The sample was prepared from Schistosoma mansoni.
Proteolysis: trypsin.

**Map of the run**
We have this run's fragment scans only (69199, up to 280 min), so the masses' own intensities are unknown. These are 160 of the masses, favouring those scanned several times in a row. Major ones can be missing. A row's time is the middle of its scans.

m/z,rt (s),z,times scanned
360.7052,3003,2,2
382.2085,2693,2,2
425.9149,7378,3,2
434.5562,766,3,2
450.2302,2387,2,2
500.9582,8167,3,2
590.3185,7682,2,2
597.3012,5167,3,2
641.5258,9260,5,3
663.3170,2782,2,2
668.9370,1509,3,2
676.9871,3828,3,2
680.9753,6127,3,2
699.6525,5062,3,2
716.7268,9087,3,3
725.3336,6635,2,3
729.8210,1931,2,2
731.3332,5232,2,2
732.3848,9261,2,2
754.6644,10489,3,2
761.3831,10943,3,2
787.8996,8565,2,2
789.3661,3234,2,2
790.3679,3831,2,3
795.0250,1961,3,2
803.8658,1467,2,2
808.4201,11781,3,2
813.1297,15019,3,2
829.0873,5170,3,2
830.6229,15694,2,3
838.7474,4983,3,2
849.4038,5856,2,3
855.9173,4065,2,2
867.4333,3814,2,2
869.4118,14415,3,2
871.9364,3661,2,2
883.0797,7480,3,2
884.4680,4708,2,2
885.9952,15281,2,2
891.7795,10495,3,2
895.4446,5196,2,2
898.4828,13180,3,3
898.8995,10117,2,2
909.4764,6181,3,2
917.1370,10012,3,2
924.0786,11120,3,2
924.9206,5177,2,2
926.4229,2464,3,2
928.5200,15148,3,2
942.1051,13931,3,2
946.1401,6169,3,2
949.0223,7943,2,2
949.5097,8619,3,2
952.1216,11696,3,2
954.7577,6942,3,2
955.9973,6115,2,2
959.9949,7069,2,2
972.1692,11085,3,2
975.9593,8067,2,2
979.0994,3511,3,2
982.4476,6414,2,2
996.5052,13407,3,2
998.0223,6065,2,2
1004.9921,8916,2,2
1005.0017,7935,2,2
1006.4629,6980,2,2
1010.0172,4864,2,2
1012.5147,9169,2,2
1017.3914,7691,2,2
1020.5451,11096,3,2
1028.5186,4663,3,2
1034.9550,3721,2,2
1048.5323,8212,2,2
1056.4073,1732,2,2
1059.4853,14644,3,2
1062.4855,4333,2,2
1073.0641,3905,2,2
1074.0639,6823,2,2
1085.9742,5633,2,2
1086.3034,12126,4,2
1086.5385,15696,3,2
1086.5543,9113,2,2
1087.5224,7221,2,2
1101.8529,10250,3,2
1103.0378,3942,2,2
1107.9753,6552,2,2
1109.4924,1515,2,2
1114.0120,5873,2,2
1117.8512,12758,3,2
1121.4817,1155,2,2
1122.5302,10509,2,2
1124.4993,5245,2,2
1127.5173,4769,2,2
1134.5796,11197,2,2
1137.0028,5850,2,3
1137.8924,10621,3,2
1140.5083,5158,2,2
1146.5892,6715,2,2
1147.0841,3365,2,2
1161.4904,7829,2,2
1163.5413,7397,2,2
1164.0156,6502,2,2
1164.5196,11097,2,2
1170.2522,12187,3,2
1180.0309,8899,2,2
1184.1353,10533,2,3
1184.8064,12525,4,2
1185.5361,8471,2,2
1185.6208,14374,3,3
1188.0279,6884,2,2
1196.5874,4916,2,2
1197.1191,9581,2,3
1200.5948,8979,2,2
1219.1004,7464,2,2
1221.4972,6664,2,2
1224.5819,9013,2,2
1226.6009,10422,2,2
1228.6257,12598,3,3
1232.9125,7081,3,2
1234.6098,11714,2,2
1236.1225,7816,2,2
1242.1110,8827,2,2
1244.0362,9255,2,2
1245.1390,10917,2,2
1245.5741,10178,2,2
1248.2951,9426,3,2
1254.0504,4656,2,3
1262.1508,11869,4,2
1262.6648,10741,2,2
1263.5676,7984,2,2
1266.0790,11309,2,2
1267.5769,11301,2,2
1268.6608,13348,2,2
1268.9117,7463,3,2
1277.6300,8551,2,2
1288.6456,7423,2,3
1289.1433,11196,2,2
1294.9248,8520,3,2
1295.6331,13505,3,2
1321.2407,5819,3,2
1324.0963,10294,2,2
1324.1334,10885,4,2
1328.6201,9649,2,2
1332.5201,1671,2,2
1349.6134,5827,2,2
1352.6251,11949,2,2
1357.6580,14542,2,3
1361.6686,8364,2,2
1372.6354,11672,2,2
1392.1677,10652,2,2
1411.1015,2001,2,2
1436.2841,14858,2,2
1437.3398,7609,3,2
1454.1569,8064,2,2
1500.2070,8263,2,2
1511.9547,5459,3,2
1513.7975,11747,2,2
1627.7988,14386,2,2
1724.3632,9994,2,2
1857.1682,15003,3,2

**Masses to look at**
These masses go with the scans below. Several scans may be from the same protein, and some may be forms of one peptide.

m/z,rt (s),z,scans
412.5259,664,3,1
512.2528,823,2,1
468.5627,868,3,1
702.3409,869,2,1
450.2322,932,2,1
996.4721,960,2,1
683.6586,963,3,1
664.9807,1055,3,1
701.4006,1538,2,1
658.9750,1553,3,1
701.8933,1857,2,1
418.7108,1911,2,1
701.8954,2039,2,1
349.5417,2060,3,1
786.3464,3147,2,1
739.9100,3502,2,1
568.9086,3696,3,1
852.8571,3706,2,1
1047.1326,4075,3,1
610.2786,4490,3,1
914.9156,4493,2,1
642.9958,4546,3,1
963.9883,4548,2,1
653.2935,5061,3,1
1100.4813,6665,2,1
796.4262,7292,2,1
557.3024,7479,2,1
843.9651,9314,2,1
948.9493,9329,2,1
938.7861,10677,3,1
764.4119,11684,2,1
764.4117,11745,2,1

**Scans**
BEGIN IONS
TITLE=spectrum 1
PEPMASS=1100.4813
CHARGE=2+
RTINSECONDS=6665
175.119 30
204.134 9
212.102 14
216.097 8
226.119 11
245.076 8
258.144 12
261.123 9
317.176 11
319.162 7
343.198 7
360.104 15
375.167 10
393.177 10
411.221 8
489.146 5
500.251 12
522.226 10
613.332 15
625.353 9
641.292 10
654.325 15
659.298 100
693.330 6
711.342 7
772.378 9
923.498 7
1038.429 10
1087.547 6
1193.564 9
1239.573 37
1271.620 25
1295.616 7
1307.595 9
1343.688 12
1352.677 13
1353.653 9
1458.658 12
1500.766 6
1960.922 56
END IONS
Fragment assignments: 204.134 is y2+ +GK, 319.162 is y3+ +D, 659.298 is y6+ +PNE, 772.378 is y7+ +I, 1087.547 is y10+ +PAF, 1271.620 is y12+ +PS, 245.076 is b2+ +(ac)-SD, 360.104 is b3+ +D, 489.146 is b4+ +E, 641.292 is y6-H2O+, 500.251 is internal PSPAF, 613.332 is internal PSPAFI
Call: (ac)-SDDEQSPQPSPAFIPNEDGK
Confidence: 90%
Source protein: a variant or close relative of Troponin t, invertebrate, putative (A0A5K4EZE2)

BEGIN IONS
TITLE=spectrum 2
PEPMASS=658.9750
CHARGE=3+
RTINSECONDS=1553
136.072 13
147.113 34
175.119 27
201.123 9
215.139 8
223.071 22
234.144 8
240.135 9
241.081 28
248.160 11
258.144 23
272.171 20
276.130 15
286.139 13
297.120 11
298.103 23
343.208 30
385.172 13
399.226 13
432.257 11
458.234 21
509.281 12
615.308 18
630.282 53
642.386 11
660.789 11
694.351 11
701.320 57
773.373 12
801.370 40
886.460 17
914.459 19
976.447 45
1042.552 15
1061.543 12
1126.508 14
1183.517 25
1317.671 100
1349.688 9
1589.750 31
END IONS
Fragment assignments: 147.113 is y1+ +K, 248.160 is y2+ +T, 1349.688 is y11+, 241.081 is b2+ +EQ(-nh3), 298.103 is b3+ +G, 1589.750 is y13-NH3+, 223.071 is b2-H2O+
Call: EQ(-nh3)GAQETEEEKKEEVTK
Confidence: 40%
Source protein: Troponin t, invertebrate, putative (A0A5K4EZE2), if the peptide is right

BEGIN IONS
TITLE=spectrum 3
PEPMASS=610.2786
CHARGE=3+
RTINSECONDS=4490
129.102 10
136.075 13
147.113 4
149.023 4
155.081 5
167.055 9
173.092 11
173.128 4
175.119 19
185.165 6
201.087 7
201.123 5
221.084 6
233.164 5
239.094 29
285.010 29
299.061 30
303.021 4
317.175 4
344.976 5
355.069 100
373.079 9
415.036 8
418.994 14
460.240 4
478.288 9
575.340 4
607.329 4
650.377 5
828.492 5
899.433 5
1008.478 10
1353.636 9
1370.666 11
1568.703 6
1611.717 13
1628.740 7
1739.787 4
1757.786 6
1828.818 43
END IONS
Fragment assignments: 175.119 is y1+ +R, 478.288 is y3+ +FR, 607.329 is y4+ +E, 899.433 is y6+ +YE, 1370.666 is y9+ +WRE, 1628.740 is y11+ +EE, 1757.786 is y12+ +E, 201.087 is b2+ +AE, 1353.636 is y9-NH3+, 1611.717 is y11-NH3+, 1739.787 is y12-H2O+, 173.092 is a2+, 1828.818 is parent+, 136.075 is immonium Y
Call: AEEEWREYEEFRR
Confidence: 99%
Source protein: Troponin t, invertebrate, putative (A0A5K4EZE2)

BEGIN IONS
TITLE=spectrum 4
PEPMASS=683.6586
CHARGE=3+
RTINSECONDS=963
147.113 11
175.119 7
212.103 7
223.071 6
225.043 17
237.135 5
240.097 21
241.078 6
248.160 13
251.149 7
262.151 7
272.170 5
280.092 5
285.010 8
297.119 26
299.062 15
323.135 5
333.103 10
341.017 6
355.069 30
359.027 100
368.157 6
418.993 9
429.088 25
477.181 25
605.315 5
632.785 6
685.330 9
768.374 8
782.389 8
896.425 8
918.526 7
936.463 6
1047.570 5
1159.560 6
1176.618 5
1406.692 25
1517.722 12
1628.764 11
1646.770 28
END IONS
Fragment assignments: 147.113 is y1+ +K, 248.160 is y2+ +T, 605.315 is y5+ +EEV, 918.526 is y7+ +KK(cam), 1047.570 is y8+ +E, 1176.618 is y9+ +E, 1406.692 is y11+ +TE, 768.374 is y12++ +E, 896.425 is y15++ +GAQ, 1517.722 is y12-H2O+, 1646.770 is y13-NH3+, 240.097 is b2-H2O+, 241.078 is b2-NH3+, 297.119 is b3-H2O+, 368.157 is b4-H2O+
Call: EQGAQETEEEKK(cam)EEVTK
Confidence: 35%
Lower-ranked matches: EQGAQETEEEK(cam)KEEVTK (35%)
Source protein: Troponin t, invertebrate, putative (A0A5K4EZE2), if the peptide is right

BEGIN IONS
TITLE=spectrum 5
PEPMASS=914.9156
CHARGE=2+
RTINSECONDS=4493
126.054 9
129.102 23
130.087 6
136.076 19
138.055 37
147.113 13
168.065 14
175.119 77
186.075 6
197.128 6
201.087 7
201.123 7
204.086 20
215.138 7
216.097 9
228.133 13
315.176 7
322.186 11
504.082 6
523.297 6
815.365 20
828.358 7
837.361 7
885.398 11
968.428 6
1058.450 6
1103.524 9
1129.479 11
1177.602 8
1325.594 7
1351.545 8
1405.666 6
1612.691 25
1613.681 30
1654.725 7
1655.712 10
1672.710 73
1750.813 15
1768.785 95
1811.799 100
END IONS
Fragment assignments: 175.119 is y1+ +R, 201.087 is b2+ +AE, 1351.545 is b10+, 1654.725 is b12+ +FR, 136.076 is immonium Y
Call: AEEEWREYEEFRR
Confidence: 90%
Source protein: Troponin t, invertebrate, putative (A0A5K4EZE2)

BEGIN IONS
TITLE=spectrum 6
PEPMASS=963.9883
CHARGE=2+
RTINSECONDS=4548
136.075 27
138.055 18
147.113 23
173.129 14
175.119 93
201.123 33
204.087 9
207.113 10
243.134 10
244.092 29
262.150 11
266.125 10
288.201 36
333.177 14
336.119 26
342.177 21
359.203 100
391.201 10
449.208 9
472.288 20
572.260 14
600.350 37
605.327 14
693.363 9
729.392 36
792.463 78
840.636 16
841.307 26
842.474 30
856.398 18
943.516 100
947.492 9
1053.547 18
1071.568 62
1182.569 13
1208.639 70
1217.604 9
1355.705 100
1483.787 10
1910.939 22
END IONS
Fragment assignments: 175.119 is y1+ +R, 262.150 is y2+ +S, 359.203 is y3+ +P, 472.288 is y4+ +I, 600.350 is y5+ +Q, 729.392 is y6+ +E, 842.474 is y7+ +I, 943.516 is y8+ +T, 1071.568 is y9+ +Q, 1208.639 is y10+ +H, 1355.705 is y11+ +F, 1483.787 is y12+ +Q, 201.123 is b2+ +VT, 572.260 is b5+ +DQQ, 856.398 is b7+ +FH, 342.177 is y3-NH3+, 173.129 is a2+, 243.134 is internal IE, 244.092 is internal DQ, 266.125 is internal HQ
Call: VTDQQFHQTIEQIPSR
Confidence: 99%
Source protein: Uncharacterized protein (A0A5K4FB47)

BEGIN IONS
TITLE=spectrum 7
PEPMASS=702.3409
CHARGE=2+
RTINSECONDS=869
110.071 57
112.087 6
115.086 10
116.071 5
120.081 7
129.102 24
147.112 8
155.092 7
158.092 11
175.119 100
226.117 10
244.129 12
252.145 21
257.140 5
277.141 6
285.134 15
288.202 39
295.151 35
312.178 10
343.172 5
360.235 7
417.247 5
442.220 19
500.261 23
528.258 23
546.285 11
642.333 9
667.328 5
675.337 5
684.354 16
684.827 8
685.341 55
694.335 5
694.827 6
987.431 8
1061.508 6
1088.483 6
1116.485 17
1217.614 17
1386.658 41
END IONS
Fragment assignments: 175.119 is y1+ +R, 288.202 is y2+ +I, 417.247 is y3+ +E, 546.285 is y4+ +E, 675.337 is y5+ +E, 1061.508 is y8+ +EKE, 1217.614 is y9+ +R, 343.172 is b3+ +GER, 987.431 is b8+, 1116.485 is b9+ +E, 158.092 is y1-NH3+, 1088.483 is a9+, 112.087 is immonium R-NH3
Call: GEREKEEEEIR
Confidence: 99%
Source protein: Troponin t, invertebrate, putative (A0A5K4EZE2)

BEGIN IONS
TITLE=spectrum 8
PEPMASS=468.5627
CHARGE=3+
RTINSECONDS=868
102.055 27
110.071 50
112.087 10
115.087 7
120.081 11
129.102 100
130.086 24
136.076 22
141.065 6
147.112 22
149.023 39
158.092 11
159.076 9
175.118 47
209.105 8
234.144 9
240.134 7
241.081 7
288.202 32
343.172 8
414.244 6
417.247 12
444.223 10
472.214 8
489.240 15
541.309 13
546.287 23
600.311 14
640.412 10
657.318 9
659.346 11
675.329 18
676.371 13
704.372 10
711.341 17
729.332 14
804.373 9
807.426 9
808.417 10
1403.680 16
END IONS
Same neutral mass as scan 7, in a different charge state and at about the same time. Recurring here: scan 7's b3+, y1+, y2+, y3+, y4+ and y5+.
Fragment assignments: 175.118 is y1+ +R, 288.202 is y2+ +I, 417.247 is y3+ +E, 546.287 is y4+ +E, 675.329 is y5+ +E, 804.373 is y6+ +E, 343.172 is b3+ +GER, 472.214 is b4+ +E, 600.311 is b5+ +K, 158.092 is y1-NH3+, 657.318 is y5-H2O+, 711.341 is b6-H2O+, 159.076 is a2+, 444.223 is a4+, 1403.680 is parent+, 414.244 is internal REK, 102.055 is immonium E, 112.087 is immonium R-NH3
Call: GEREKEEEEIR
Confidence: 99%
Source protein: Troponin t, invertebrate, putative (A0A5K4EZE2)

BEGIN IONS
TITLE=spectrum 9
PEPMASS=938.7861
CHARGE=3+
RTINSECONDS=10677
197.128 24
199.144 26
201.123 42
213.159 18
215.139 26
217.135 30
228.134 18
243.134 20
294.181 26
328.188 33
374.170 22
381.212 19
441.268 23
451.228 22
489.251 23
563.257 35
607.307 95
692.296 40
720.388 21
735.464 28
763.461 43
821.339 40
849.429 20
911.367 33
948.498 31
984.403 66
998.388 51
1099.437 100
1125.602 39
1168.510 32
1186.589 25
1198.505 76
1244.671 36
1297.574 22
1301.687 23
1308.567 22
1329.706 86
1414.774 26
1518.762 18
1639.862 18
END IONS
Fragment assignments: 294.181 is y2+ +FK, 911.367 is y7+, 998.388 is y8+ +S, 1168.510 is y10+ +GI, 763.461 is b6+, 1329.706 is b12+, 1308.567 is y12-CH4SO+, 735.464 is a6+, 228.134 is internal GLG
Call: RPWPLIFGTGFGLGM(ox)GISNC(cam)NNDFK
Confidence: 90%
Source protein: MICOS complex subunit MIC10 (c797_g1_i1, A0A146MHV0)

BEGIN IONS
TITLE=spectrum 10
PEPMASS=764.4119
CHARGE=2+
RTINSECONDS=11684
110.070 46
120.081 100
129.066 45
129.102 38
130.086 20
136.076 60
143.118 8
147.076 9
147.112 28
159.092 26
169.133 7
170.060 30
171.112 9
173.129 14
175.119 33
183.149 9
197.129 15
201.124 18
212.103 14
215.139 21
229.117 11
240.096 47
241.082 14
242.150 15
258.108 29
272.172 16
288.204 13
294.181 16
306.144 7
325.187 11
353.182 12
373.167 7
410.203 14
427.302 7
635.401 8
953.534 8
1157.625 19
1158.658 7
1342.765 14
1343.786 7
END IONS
Fragment assignments: 147.112 is y1+ +K, 294.181 is y2+ +F, 953.534 is y8+, 1157.625 is y10+ +GF, 258.108 is b2+ +EQ, 129.102 is y1-H2O+, 130.086 is y1-NH3+, 240.096 is b2-H2O+, 241.082 is b2-NH3+, 353.182 is b3-H2O+, 410.203 is b4-H2O+, 306.144 is internal GFT, 120.081 is immonium F
Call: EQIGFTGFLQLFK
Confidence: 90%
Source protein: Rna recognition motif (Rrm) domain containing protein, putative (G4LWW6)

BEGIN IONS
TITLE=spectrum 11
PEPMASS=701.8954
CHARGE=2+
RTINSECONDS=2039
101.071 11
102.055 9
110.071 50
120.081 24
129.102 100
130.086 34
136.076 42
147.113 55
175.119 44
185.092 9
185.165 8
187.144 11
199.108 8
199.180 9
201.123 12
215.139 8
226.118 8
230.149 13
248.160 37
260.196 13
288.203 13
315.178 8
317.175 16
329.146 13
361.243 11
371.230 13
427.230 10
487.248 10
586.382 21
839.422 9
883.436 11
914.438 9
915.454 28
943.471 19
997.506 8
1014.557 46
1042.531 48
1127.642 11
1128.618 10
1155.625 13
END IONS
Fragment assignments: 147.113 is y1+ +K, 248.160 is y2+ +T, 361.243 is y3+ +I, 943.471 is b8+, 1042.531 is b9+ +V, 1155.625 is b10+ +I, 129.102 is y1-H2O+, 130.086 is y1-NH3+, 230.149 is y2-H2O+, 226.118 is b2-H2O+, 120.081 is immonium F
Call: KN(deam)ANRPNFVITK
Confidence: 35%
Lower-ranked matches: KNAN(deam)RPNFVITK (30%); KNANRPN(deam)FVITK (15%)
Source protein: Troponin t, invertebrate, putative (A0A5K4EZE2), if the peptide is right

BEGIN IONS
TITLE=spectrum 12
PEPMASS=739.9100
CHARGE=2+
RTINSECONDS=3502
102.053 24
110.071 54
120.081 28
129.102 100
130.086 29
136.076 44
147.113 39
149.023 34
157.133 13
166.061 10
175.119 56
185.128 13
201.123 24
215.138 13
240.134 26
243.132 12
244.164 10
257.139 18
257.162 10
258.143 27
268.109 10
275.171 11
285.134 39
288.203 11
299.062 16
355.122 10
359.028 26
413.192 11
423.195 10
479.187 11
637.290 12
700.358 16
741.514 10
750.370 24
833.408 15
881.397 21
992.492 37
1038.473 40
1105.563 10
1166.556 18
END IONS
Fragment assignments: 147.113 is y1+ +K, 275.171 is y2+ +Q, 285.134 is b2+ +FH, 413.192 is b3+ +Q, 637.290 is b5+ +SH, 750.370 is b6+ +I, 992.492 is b8+ +IE, 1105.563 is b9+ +L, 129.102 is y1-H2O+, 130.086 is y1-NH3+, 257.162 is y2-H2O+, 258.143 is y2-NH3+, 257.139 is a2+, 102.053 is immonium E, 110.071 is immonium H, 120.081 is immonium F
Call: FHQSHIIELVQK
Confidence: 99%
Source protein: N(6)-L-threonylcarbamoyladenine synthase (G4V968)

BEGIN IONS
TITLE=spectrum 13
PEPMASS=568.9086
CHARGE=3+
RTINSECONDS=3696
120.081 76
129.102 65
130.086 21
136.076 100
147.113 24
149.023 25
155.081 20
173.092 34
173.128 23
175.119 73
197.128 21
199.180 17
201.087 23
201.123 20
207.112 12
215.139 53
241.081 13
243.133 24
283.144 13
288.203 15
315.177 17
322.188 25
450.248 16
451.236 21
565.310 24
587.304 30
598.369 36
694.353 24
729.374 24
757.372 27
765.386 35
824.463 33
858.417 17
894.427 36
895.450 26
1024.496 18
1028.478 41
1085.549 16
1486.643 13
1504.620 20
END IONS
Fragment assignments: 175.119 is y1+ +R, 322.188 is y2+ +F, 1028.478 is y7+, 1504.620 is y10+ +EEW(diox), 201.087 is b2+ +AE, 173.092 is a2+, 120.081 is immonium F, 136.076 is immonium Y
Call: AEEEW(diox)REYEEFR
Confidence: 35%
Source protein: Troponin t, invertebrate, putative (A0A5K4EZE2), if the peptide is right

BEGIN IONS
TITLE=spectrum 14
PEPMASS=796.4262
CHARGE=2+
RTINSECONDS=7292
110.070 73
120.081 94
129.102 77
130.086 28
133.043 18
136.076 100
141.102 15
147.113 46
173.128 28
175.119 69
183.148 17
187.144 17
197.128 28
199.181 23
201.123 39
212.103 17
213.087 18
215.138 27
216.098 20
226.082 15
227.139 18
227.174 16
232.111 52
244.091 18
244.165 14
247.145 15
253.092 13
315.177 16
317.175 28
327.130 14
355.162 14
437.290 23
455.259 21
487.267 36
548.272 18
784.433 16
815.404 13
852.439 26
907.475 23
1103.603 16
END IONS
Fragment assignments: 147.113 is y1+ +K, 548.272 is y6+, 907.475 is y9+ +LFV, 1103.603 is y11+ +PV, 247.145 is b2+ +VF, 129.102 is y1-H2O+, 130.086 is y1-NH3+, 120.081 is immonium F
Call: VFNQPVLFVAASDGK
Confidence: 90%
Source protein: sn-1-specific diacylglycerol lipase ABHD11 (A0A5K4EYM0)

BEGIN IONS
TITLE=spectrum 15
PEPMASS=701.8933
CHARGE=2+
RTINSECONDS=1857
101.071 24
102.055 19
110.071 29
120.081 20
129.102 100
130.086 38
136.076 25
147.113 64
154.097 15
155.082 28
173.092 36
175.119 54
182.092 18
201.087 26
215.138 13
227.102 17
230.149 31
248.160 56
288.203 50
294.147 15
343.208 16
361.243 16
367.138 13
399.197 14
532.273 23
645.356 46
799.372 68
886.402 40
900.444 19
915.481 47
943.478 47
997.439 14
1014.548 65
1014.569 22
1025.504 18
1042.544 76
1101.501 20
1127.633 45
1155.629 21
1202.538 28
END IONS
Fragment assignments: 147.113 is y1+ +K, 248.160 is y2+ +T, 361.243 is y3+ +I, 943.478 is b8+, 1042.544 is b9+ +V, 1155.629 is b10+ +I, 129.102 is y1-H2O+, 130.086 is y1-NH3+, 230.149 is y2-H2O+, 227.102 is b2-NH3+, 1025.504 is b9-NH3+, 915.481 is a8+, 1014.548 is a9+, 1127.633 is a10+, 120.081 is immonium F
Call: KN(deam)ANRPNFVITK
Confidence: 60%
Lower-ranked matches: KNAN(deam)RPNFVITK (15%)
Source protein: Troponin t, invertebrate, putative (A0A5K4EZE2), if the peptide is right

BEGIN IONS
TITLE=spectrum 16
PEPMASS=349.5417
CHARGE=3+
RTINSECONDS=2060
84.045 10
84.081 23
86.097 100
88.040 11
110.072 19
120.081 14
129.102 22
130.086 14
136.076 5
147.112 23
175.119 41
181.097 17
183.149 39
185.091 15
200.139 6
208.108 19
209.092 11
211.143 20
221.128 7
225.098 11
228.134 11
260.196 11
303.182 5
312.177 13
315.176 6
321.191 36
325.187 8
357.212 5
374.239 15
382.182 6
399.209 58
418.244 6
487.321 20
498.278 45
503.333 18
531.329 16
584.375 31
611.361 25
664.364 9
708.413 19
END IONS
Fragment assignments: 175.119 is y1+ +R, 312.177 is y2+ +H, 399.209 is y3+ +S, 498.278 is y4+ +V, 611.361 is y5+ +L, 708.413 is y6+ +P, 382.182 is y3-NH3+, 208.108 is b2-H2O+, 209.092 is b2-NH3+, 321.191 is b3-H2O+, 418.244 is b4-H2O+, 531.329 is b5-H2O+, 183.149 is internal PL-CO, 211.143 is internal PL, 225.098 is internal SH, 84.045 is immonium Q-NH3, 86.097 is immonium L/I, 110.072 is immonium H
Call: QPLPLVSHR
Confidence: 99%
Source protein: MICOS complex subunit MIC10 (c797_g1_i1, A0A146MHV0)

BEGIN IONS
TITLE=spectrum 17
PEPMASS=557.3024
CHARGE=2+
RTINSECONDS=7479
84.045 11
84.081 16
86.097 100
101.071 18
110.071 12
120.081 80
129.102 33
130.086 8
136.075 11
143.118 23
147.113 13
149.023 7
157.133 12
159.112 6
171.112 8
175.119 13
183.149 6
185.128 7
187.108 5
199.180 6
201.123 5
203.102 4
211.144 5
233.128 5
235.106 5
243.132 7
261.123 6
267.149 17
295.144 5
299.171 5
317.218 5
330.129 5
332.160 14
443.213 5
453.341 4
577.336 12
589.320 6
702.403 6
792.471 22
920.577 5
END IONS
Fragment assignments: 147.113 is y1+ +K, 317.218 is y3+ +AV, 577.336 is y5+ +PY, 295.144 is b2+ +FF, 129.102 is y1-H2O+, 130.086 is y1-NH3+, 267.149 is a2+, 143.118 is internal AV-CO, 171.112 is internal AV, 183.149 is internal LP-CO, 211.144 is internal LP, 233.128 is internal PY-CO, 235.106 is internal YA, 243.132 is internal EL, 261.123 is internal PY, 332.160 is internal PYA, 84.045 is immonium E-H2O, 84.081 is immonium K-NH3, 86.097 is immonium L/I, 120.081 is immonium F, 136.075 is immonium Y
Call: FFELPYAVK
Confidence: 99%
Source protein: N(6)-L-threonylcarbamoyladenine synthase (G4V968)

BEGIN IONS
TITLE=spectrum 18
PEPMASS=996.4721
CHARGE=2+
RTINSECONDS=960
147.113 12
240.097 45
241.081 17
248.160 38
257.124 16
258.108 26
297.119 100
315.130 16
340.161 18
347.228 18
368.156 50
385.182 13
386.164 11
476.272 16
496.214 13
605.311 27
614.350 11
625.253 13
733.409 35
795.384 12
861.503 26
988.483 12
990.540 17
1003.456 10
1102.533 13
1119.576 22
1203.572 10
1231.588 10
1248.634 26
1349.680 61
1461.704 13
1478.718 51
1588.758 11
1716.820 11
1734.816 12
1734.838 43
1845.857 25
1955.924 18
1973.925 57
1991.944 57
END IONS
Fragment assignments: 147.113 is y1+ +K, 248.160 is y2+ +T, 347.228 is y3+ +V, 476.272 is y4+ +E, 605.311 is y5+ +E, 733.409 is y6+ +K, 861.503 is y7+ +K, 990.540 is y8+ +E, 1119.576 is y9+ +E, 1248.634 is y10+ +E, 1349.680 is y11+ +T, 1478.718 is y12+ +E, 1734.838 is y15+ +GAQ, 258.108 is b2+ +EQ, 315.130 is b3+ +G, 386.164 is b4+ +A, 1461.704 is y12-NH3+, 1588.758 is y13-H2O+, 795.384 is y13-NH3++, 1716.820 is y15-H2O+, 240.097 is b2-H2O+, 241.081 is b2-NH3+, 297.119 is b3-H2O+, 368.156 is b4-H2O+, 496.214 is b5-H2O+, 625.253 is b6-H2O+, 1991.944 is parent+, 257.124 is internal QGA, 385.182 is internal QGAQ
Call: EQGAQETEEEKKEEVTK
Confidence: 99%
Source protein: Troponin t, invertebrate, putative (A0A5K4EZE2)

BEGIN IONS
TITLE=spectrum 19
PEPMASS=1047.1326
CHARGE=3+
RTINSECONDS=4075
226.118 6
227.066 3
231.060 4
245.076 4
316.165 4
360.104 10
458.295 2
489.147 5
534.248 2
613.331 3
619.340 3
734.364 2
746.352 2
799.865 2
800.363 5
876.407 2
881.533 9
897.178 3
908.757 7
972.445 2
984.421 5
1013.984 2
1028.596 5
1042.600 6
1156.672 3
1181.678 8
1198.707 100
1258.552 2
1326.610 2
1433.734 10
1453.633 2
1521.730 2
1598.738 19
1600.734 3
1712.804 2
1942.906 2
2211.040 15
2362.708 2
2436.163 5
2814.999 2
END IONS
Fragment assignments: 619.340 is y6+, 734.364 is y7+ +D, 1258.552 is y11+, 1598.738 is y14+ +PKD, 799.865 is y14++, 1013.984 is y18++, 2211.040 is y20+ +PS, 2436.163 is y22+ +PQ, 245.076 is b2+ +(ac)-SD, 360.104 is b3+ +D, 489.147 is b4+ +E, 227.066 is b2-H2O+, 316.165 is internal PAF, 613.331 is internal PSPAFI
Call: (ac)-SDDEQSPQPSPAFIPKDEEHEDGKSEAK
Confidence: 90%
Source protein: Troponin t, invertebrate, putative (A0A5K4EZE2)

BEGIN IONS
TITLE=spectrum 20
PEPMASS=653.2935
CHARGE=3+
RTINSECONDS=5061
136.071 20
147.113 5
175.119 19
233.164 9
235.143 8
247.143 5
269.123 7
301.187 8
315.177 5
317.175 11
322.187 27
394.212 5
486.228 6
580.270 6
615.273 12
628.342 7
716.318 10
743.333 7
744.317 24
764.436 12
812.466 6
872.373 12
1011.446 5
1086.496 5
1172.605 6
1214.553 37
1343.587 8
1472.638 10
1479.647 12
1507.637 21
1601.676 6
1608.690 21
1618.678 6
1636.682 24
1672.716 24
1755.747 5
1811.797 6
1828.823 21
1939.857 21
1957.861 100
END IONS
Fragment assignments: 175.119 is y1+ +R, 322.187 is y2+ +F, 580.270 is y4+ +EE, 743.333 is y5+ +Y, 872.373 is y6+ +E, 1214.553 is y8+ +WR, 1343.587 is y9+ +E, 1472.638 is y10+ +E, 1601.676 is y11+ +E, 1672.716 is y12+ +A, 1828.823 is y13+ +R, 486.228 is b4+, 615.273 is b5+ +E, 744.317 is b6+ +E, 1086.496 is b8+ +WR, 1507.637 is b11+ +EYE, 1636.682 is b12+ +E, 1011.446 is y7-NH3+, 1811.797 is y13-NH3+, 269.123 is b2-NH3+, 1618.678 is b12-H2O+, 716.318 is a6+, 1479.647 is a11+, 1608.690 is a12+, 1957.861 is parent+
Call: ERAEEEWREYEEFR
Confidence: 99%
Source protein: Troponin t, invertebrate, putative (A0A5K4EZE2)

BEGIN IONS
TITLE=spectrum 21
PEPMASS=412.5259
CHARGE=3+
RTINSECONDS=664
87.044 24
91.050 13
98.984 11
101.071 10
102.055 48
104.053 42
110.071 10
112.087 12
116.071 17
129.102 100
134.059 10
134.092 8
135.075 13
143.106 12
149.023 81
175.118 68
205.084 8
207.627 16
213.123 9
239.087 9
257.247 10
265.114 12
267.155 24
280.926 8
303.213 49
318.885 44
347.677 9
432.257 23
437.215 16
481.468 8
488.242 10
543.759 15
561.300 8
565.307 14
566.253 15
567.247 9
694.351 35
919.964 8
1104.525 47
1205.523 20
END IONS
Fragment assignments: 175.118 is y1+ +R, 303.213 is y2+ +K, 432.257 is y3+ +E, 561.300 is y4+ +E, 488.242 is y7++ +REE, 1104.525 is y8+ +E, 207.627 is y3-H2O++, 543.759 is y8-H2O++, 102.055 is immonium E, 104.053 is immonium M, 112.087 is immonium R-NH3
Call: MEREEEEKR
Confidence: 99%
Source protein: Troponin t, invertebrate, putative (A0A5K4EZE2)

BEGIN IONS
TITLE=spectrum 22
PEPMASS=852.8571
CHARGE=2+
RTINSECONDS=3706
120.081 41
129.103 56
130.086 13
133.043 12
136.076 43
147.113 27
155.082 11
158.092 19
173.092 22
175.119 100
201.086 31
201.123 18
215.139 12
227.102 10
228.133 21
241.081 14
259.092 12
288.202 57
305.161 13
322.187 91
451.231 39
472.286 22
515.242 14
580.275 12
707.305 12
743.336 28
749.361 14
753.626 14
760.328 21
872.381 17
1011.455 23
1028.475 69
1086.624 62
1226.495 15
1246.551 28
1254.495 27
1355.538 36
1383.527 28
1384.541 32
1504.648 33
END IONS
Against scan 3, this peptide measures about 124.11 Da lighter. Recurring here: scan 3's b2+ and y1+. Moved by the same mass: scan 3's y9+ to 1246.551 (y8+ here), y11+ to 1504.648 (y10+ here).
Fragment assignments: 175.119 is y1+ +R, 322.187 is y2+ +F, 451.231 is y3+ +E, 580.275 is y4+ +E, 743.336 is y5+ +Y, 872.381 is y6+ +E, 1028.475 is y7+ +R, 1246.551 is y8+ +W(diox), 1504.648 is y10+ +EE, 201.086 is b2+ +AE, 1254.495 is b9+, 1383.527 is b10+ +E, 158.092 is y1-NH3+, 305.161 is y2-NH3+, 1011.455 is y7-NH3+, 173.092 is a2+, 1226.495 is a9+, 1355.538 is a10+, 241.081 is internal EE-H2O, 259.092 is internal EE, 120.081 is immonium F, 136.076 is immonium Y, 1384.541 is b10+ iso1
Call: AEEEW(diox)REYEEFR
Confidence: 90%
Source protein: Troponin t, invertebrate, putative (A0A5K4EZE2)

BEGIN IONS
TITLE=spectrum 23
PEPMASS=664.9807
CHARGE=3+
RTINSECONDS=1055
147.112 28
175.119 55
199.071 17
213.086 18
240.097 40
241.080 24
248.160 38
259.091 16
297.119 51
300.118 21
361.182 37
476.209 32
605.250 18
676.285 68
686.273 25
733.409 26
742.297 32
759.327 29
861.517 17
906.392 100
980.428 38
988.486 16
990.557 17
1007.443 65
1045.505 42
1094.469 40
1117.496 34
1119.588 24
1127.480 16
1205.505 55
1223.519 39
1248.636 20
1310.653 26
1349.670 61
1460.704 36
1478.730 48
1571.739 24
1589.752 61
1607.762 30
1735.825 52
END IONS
Fragment assignments: 147.112 is y1+ +K, 248.160 is y2+ +T, 733.409 is y6+, 861.517 is y7+ +K, 990.557 is y8+ +E, 1119.588 is y9+ +E, 1248.636 is y10+ +E, 1349.670 is y11+ +T, 1478.730 is y12+ +E, 1460.704 is y12-H2O+, 1589.752 is y13-NH3+, 240.097 is b2-H2O+, 241.080 is b2-NH3+, 297.119 is b3-H2O+
Call: EQGAQETEEEKKEEVTK selected as M+1
Confidence: 50%
Lower-ranked matches: EQGAQ(deam)ETEEEKKEEVTK (35%)
Source protein: Troponin t, invertebrate, putative (A0A5K4EZE2)

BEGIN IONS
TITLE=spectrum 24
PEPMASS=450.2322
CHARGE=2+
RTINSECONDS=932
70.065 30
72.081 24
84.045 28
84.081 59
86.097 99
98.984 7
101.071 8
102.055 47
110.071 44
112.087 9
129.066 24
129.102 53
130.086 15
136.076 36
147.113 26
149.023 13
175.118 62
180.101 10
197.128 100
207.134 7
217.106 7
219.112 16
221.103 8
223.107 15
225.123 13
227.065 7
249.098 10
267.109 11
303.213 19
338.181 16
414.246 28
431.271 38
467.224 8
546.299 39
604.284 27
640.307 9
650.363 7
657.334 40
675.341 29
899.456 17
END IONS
Fragment assignments: 175.118 is y1+ +R, 303.213 is y2+ +K, 431.271 is y3+ +Q, 546.299 is y4+ +D, 675.341 is y5+ +E, 225.123 is b2+ +(pyro)-QI, 414.246 is y3-NH3+, 657.334 is y5-H2O+, 84.045 is a1+, 197.128 is a2+, 899.456 is parent+, 84.081 is immonium K-NH3, 86.097 is immonium L/I, 101.071 is immonium Q, 102.055 is immonium E, 112.087 is immonium R-NH3
Call: (pyro)-QIEDQKR
Confidence: 99%
Source protein: Troponin t, invertebrate, putative (A0A5K4EZE2)

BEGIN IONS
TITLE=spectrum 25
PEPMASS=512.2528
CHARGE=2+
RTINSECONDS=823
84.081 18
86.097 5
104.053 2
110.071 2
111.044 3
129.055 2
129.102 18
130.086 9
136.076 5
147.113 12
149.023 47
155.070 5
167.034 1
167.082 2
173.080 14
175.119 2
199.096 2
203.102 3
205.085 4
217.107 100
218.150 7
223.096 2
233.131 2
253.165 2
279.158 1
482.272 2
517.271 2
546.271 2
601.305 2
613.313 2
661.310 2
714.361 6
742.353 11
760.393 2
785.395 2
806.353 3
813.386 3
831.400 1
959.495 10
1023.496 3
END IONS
Fragment assignments: 147.113 is y1+ +K, 218.150 is y2+ +A, 546.271 is b4+, 806.353 is b6+ +ME, 129.102 is y1-H2O+, 130.086 is y1-NH3+, 253.165 is b2-NH3+, 482.272 is b4-CH4SO+, 613.313 is b5-CH4SO+, 742.353 is b6-CH4SO+, 1023.496 is parent+, 84.081 is immonium K-NH3, 86.097 is immonium L/I, 104.053 is immonium M
Call: IRM(ox)EMEAK
Confidence: 85%
Lower-ranked matches: IRMEM(ox)EAK (5%)
Source protein: Troponin t, invertebrate, putative (A0A5K4EZE2)

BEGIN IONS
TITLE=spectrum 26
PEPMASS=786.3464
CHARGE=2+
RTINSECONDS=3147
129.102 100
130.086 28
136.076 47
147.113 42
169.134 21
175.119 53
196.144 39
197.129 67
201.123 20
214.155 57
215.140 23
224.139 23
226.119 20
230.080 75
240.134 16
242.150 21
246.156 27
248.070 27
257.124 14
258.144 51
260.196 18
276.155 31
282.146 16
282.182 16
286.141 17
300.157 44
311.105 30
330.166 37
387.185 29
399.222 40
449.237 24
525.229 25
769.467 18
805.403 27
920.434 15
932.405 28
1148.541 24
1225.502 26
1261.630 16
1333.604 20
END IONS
Fragment assignments: no assignments
Call: unassigned

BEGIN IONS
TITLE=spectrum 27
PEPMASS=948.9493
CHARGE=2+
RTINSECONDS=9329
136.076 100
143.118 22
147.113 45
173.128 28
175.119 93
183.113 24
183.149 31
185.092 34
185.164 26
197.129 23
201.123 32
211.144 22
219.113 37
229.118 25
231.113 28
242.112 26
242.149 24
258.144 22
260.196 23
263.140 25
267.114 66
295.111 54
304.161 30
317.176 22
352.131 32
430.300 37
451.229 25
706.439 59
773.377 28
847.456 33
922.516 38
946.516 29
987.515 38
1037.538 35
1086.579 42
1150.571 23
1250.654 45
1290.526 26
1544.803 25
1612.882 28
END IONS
Fragment assignments: no assignments
Call: unassigned

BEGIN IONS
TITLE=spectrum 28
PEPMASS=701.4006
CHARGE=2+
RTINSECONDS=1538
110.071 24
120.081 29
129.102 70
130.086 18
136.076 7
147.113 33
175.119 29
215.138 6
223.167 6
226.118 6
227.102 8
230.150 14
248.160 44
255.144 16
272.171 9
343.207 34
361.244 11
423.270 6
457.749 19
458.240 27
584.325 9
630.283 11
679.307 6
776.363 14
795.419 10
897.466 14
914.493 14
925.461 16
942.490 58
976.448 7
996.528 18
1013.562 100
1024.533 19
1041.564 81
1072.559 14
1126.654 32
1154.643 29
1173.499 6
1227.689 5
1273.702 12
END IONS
Fragment assignments: 147.113 is y1+ +K, 248.160 is y2+ +T, 361.244 is y3+ +I, 1273.702 is y11+, 584.325 is b5+, 795.419 is b7+ +PN, 942.490 is b8+ +F, 1041.564 is b9+ +V, 1154.643 is b10+ +I, 129.102 is y1-H2O+, 130.086 is y1-NH3+, 230.150 is y2-H2O+, 226.118 is b2-NH3+, 925.461 is b8-NH3+, 1024.533 is b9-NH3+, 914.493 is a8+, 1013.562 is a9+, 1126.654 is a10+, 215.138 is internal IT, 458.240 is internal PNFV, 120.081 is immonium F
Call: KNANRPNFVITK
Confidence: 99%
Source protein: Troponin t, invertebrate, putative (A0A5K4EZE2)

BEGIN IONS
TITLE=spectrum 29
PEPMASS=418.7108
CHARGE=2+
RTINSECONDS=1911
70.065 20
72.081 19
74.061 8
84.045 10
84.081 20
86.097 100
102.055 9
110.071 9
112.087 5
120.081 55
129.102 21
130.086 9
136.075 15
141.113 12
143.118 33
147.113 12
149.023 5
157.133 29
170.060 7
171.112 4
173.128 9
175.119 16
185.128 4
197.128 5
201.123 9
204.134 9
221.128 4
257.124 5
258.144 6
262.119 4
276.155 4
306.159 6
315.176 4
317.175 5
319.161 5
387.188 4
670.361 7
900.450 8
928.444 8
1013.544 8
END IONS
Fragment assignments: 147.113 is y1+ +K, 204.134 is y2+ +G, 319.161 is y3+ +D, 185.128 is b2+ +AI, 129.102 is y1-H2O+, 130.086 is y1-NH3+, 157.133 is a2+, 84.081 is immonium K-NH3, 86.097 is immonium L/I, 120.081 is immonium F
Call: AIDAFDGK
Confidence: 70%
Source protein: Rna recognition motif (Rrm) domain containing protein, putative (G4LWW6), if the peptide is right

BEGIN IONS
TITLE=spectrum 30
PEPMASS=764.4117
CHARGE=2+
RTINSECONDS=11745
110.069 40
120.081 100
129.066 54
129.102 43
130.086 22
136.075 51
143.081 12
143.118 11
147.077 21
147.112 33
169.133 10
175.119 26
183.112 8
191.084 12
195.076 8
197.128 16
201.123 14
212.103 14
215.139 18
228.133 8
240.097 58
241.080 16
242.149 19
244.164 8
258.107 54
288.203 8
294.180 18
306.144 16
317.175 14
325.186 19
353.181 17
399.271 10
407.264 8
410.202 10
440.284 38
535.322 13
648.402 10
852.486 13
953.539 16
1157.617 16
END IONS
Same precursor as scan 10. Shared peaks include that scan's b2+, y1+, y2+ and y8+.
Fragment assignments: 147.112 is y1+ +K, 294.180 is y2+ +F, 407.264 is y3+ +L, 535.322 is y4+ +Q, 648.402 is y5+ +L, 953.539 is y8+ +TGF, 258.107 is b2+ +EQ, 129.102 is y1-H2O+, 130.086 is y1-NH3+, 240.097 is b2-H2O+, 241.080 is b2-NH3+, 353.181 is b3-H2O+, 410.202 is b4-H2O+, 242.149 is internal QI, 306.144 is internal GFT, 120.081 is immonium F
Call: EQIGFTGFLQLFK
Confidence: 99%
Source protein: Rna recognition motif (Rrm) domain containing protein, putative (G4LWW6)

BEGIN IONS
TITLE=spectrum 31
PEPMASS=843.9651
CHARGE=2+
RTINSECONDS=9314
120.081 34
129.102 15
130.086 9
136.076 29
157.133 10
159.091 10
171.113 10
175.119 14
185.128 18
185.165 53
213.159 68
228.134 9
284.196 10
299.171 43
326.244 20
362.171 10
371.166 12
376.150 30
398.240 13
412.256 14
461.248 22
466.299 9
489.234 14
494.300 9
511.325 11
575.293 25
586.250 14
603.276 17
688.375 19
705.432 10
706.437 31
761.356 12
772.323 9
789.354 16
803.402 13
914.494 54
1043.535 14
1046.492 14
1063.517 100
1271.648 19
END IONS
Fragment assignments: 461.248 is y3+ +WQK, 575.293 is y4+ +N, 688.375 is y5+ +L, 803.402 is y6+ +D, 1063.517 is y8+ +PY, 213.159 is b2+ +IV, 326.244 is b3+ +I, 511.325 is b5+ +AN, 129.102 is y1-H2O+, 130.086 is y1-NH3+, 1046.492 is y8-NH3+, 494.300 is b5-NH3+, 185.165 is a2+, 157.133 is internal IA-CO, 185.128 is internal IA, 228.134 is internal NI, 284.196 is internal VIA, 299.171 is internal IAN, 376.150 is internal PYD, 398.240 is internal VIAN, 412.256 is internal IANI, 489.234 is internal IPYD, 603.276 is internal PYDLN, 789.354 is internal PYDLNW, 136.076 is immonium Y, 159.091 is immonium W
Call: IVIANIPYDLNWQK
Confidence: 99%
Source protein: Rna recognition motif (Rrm) domain containing protein, putative (G4LWW6)

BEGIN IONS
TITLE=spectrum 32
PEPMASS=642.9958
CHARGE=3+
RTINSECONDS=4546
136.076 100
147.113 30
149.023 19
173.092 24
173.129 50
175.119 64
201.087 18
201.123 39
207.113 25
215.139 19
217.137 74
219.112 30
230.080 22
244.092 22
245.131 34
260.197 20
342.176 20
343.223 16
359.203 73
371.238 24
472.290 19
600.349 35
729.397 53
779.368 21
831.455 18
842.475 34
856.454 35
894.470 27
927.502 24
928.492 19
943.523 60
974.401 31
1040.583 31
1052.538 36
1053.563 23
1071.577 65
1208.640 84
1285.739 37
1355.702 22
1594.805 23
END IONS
Same neutral mass as scan 6, in a different charge state and at about the same time. Shared peaks include scan 6's y4+, y5+, y6+, y7+, y8+, y9+, y10+ and y11+.
Fragment assignments: 175.119 is y1+ +R, 359.203 is y3+ +PS, 472.290 is y4+ +I, 600.349 is y5+ +Q, 729.397 is y6+ +E, 842.475 is y7+ +I, 943.523 is y8+ +T, 1071.577 is y9+ +Q, 1208.640 is y10+ +H, 1355.702 is y11+ +F, 201.123 is b2+ +VT, 342.176 is y3-NH3+, 1053.563 is y9-H2O+, 1594.805 is y13-NH3+, 173.129 is a2+, 215.139 is internal TI, 244.092 is internal DQ
Call: VTDQQFHQTIEQIPSR
Confidence: 99%
Source protein: Uncharacterized protein (A0A5K4FB47)

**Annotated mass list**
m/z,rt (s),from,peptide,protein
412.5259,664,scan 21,MEREEEEKR,"Troponin t, invertebrate, putative (A0A5K4EZE2)"
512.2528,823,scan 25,IRM(ox)EMEAK (site uncertain),"Troponin t, invertebrate, putative (A0A5K4EZE2)"
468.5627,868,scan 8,GEREKEEEEIR,"Troponin t, invertebrate, putative (A0A5K4EZE2)"
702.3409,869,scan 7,GEREKEEEEIR,"Troponin t, invertebrate, putative (A0A5K4EZE2)"
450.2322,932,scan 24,(pyro)-QIEDQKR,"Troponin t, invertebrate, putative (A0A5K4EZE2)"
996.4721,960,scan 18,EQGAQETEEEKKEEVTK,"Troponin t, invertebrate, putative (A0A5K4EZE2)"
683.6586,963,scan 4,EQGAQETEEEKK(cam)EEVTK (only a guess),"Troponin t, invertebrate, putative (A0A5K4EZE2), if the peptide is right"
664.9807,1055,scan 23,EQGAQETEEEKKEEVTK selected as M+1 (uncertain),"Troponin t, invertebrate, putative (A0A5K4EZE2)"
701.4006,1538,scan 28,KNANRPNFVITK,"Troponin t, invertebrate, putative (A0A5K4EZE2)"
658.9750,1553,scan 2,EQ(-nh3)GAQETEEEKKEEVTK (only a guess),"Troponin t, invertebrate, putative (A0A5K4EZE2), if the peptide is right"
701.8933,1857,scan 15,KN(deam)ANRPNFVITK (uncertain),"Troponin t, invertebrate, putative (A0A5K4EZE2), if the peptide is right"
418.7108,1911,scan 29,AIDAFDGK (uncertain),"Rna recognition motif (Rrm) domain containing protein, putative (G4LWW6), if the peptide is right"
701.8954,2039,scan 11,KN(deam)ANRPNFVITK (only a guess),"Troponin t, invertebrate, putative (A0A5K4EZE2), if the peptide is right"
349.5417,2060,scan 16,QPLPLVSHR,MICOS complex subunit MIC10 (A0A146MHV0)
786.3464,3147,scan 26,not assigned,-
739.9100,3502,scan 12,FHQSHIIELVQK,N(6)-L-threonylcarbamoyladenine synthase (G4V968)
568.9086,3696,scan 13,AEEEW(diox)REYEEFR (only a guess),"Troponin t, invertebrate, putative (A0A5K4EZE2), if the peptide is right"
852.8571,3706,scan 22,AEEEW(diox)REYEEFR,"Troponin t, invertebrate, putative (A0A5K4EZE2)"
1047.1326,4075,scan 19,(ac)-SDDEQSPQPSPAFIPKDEEHEDGKSEAK,"Troponin t, invertebrate, putative (A0A5K4EZE2)"
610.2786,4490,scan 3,AEEEWREYEEFRR,"Troponin t, invertebrate, putative (A0A5K4EZE2)"
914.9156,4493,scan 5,AEEEWREYEEFRR,"Troponin t, invertebrate, putative (A0A5K4EZE2)"
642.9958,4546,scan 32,VTDQQFHQTIEQIPSR,Uncharacterized protein (A0A5K4FB47)
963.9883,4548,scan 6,VTDQQFHQTIEQIPSR,Uncharacterized protein (A0A5K4FB47)
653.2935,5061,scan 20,ERAEEEWREYEEFR,"Troponin t, invertebrate, putative (A0A5K4EZE2)"
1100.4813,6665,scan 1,(ac)-SDDEQSPQPSPAFIPNEDGK,"a variant or close relative of Troponin t, invertebrate, putative (A0A5K4EZE2)"
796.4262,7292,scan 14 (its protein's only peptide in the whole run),VFNQPVLFVAASDGK,sn-1-specific diacylglycerol lipase ABHD11 (A0A5K4EYM0) (rests on one peptide)
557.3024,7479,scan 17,FFELPYAVK,N(6)-L-threonylcarbamoyladenine synthase (G4V968)
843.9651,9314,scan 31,IVIANIPYDLNWQK,"Rna recognition motif (Rrm) domain containing protein, putative (G4LWW6)"
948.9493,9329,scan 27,not assigned,-
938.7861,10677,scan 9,RPWPLIFGTGFGLGM(ox)GISNC(cam)NNDFK,MICOS complex subunit MIC10 (A0A146MHV0)
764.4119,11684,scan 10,EQIGFTGFLQLFK,"Rna recognition motif (Rrm) domain containing protein, putative (G4LWW6)"
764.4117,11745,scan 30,EQIGFTGFLQLFK,"Rna recognition motif (Rrm) domain containing protein, putative (G4LWW6)"

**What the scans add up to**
- Scans 1, 3, 5, 7, 8, 18, 19, 20, 21, 22, 23, 24, 25 and 28: 11 peptides of Troponin t, invertebrate, putative (A0A5K4EZE2) or of its close relatives. Scans 2, 4, 11, 13 and 15 may belong here too.
- Scans 9 and 16: 2 peptides of MICOS complex subunit MIC10 (c797_g1_i1, A0A146MHV0). These scans cover residues 44-77 of its 91 residues.
- Scans 10, 30 and 31: 2 peptides of Rna recognition motif (Rrm) domain containing protein, putative (G4LWW6). These scans cover residues 41-54 and 61-73 of its 583 residues. Scan 29 may belong here too.
- Scans 12 and 17: 2 peptides of N(6)-L-threonylcarbamoyladenine synthase (G4V968). These scans cover residues 49-60 and 191-199 of its 337 residues.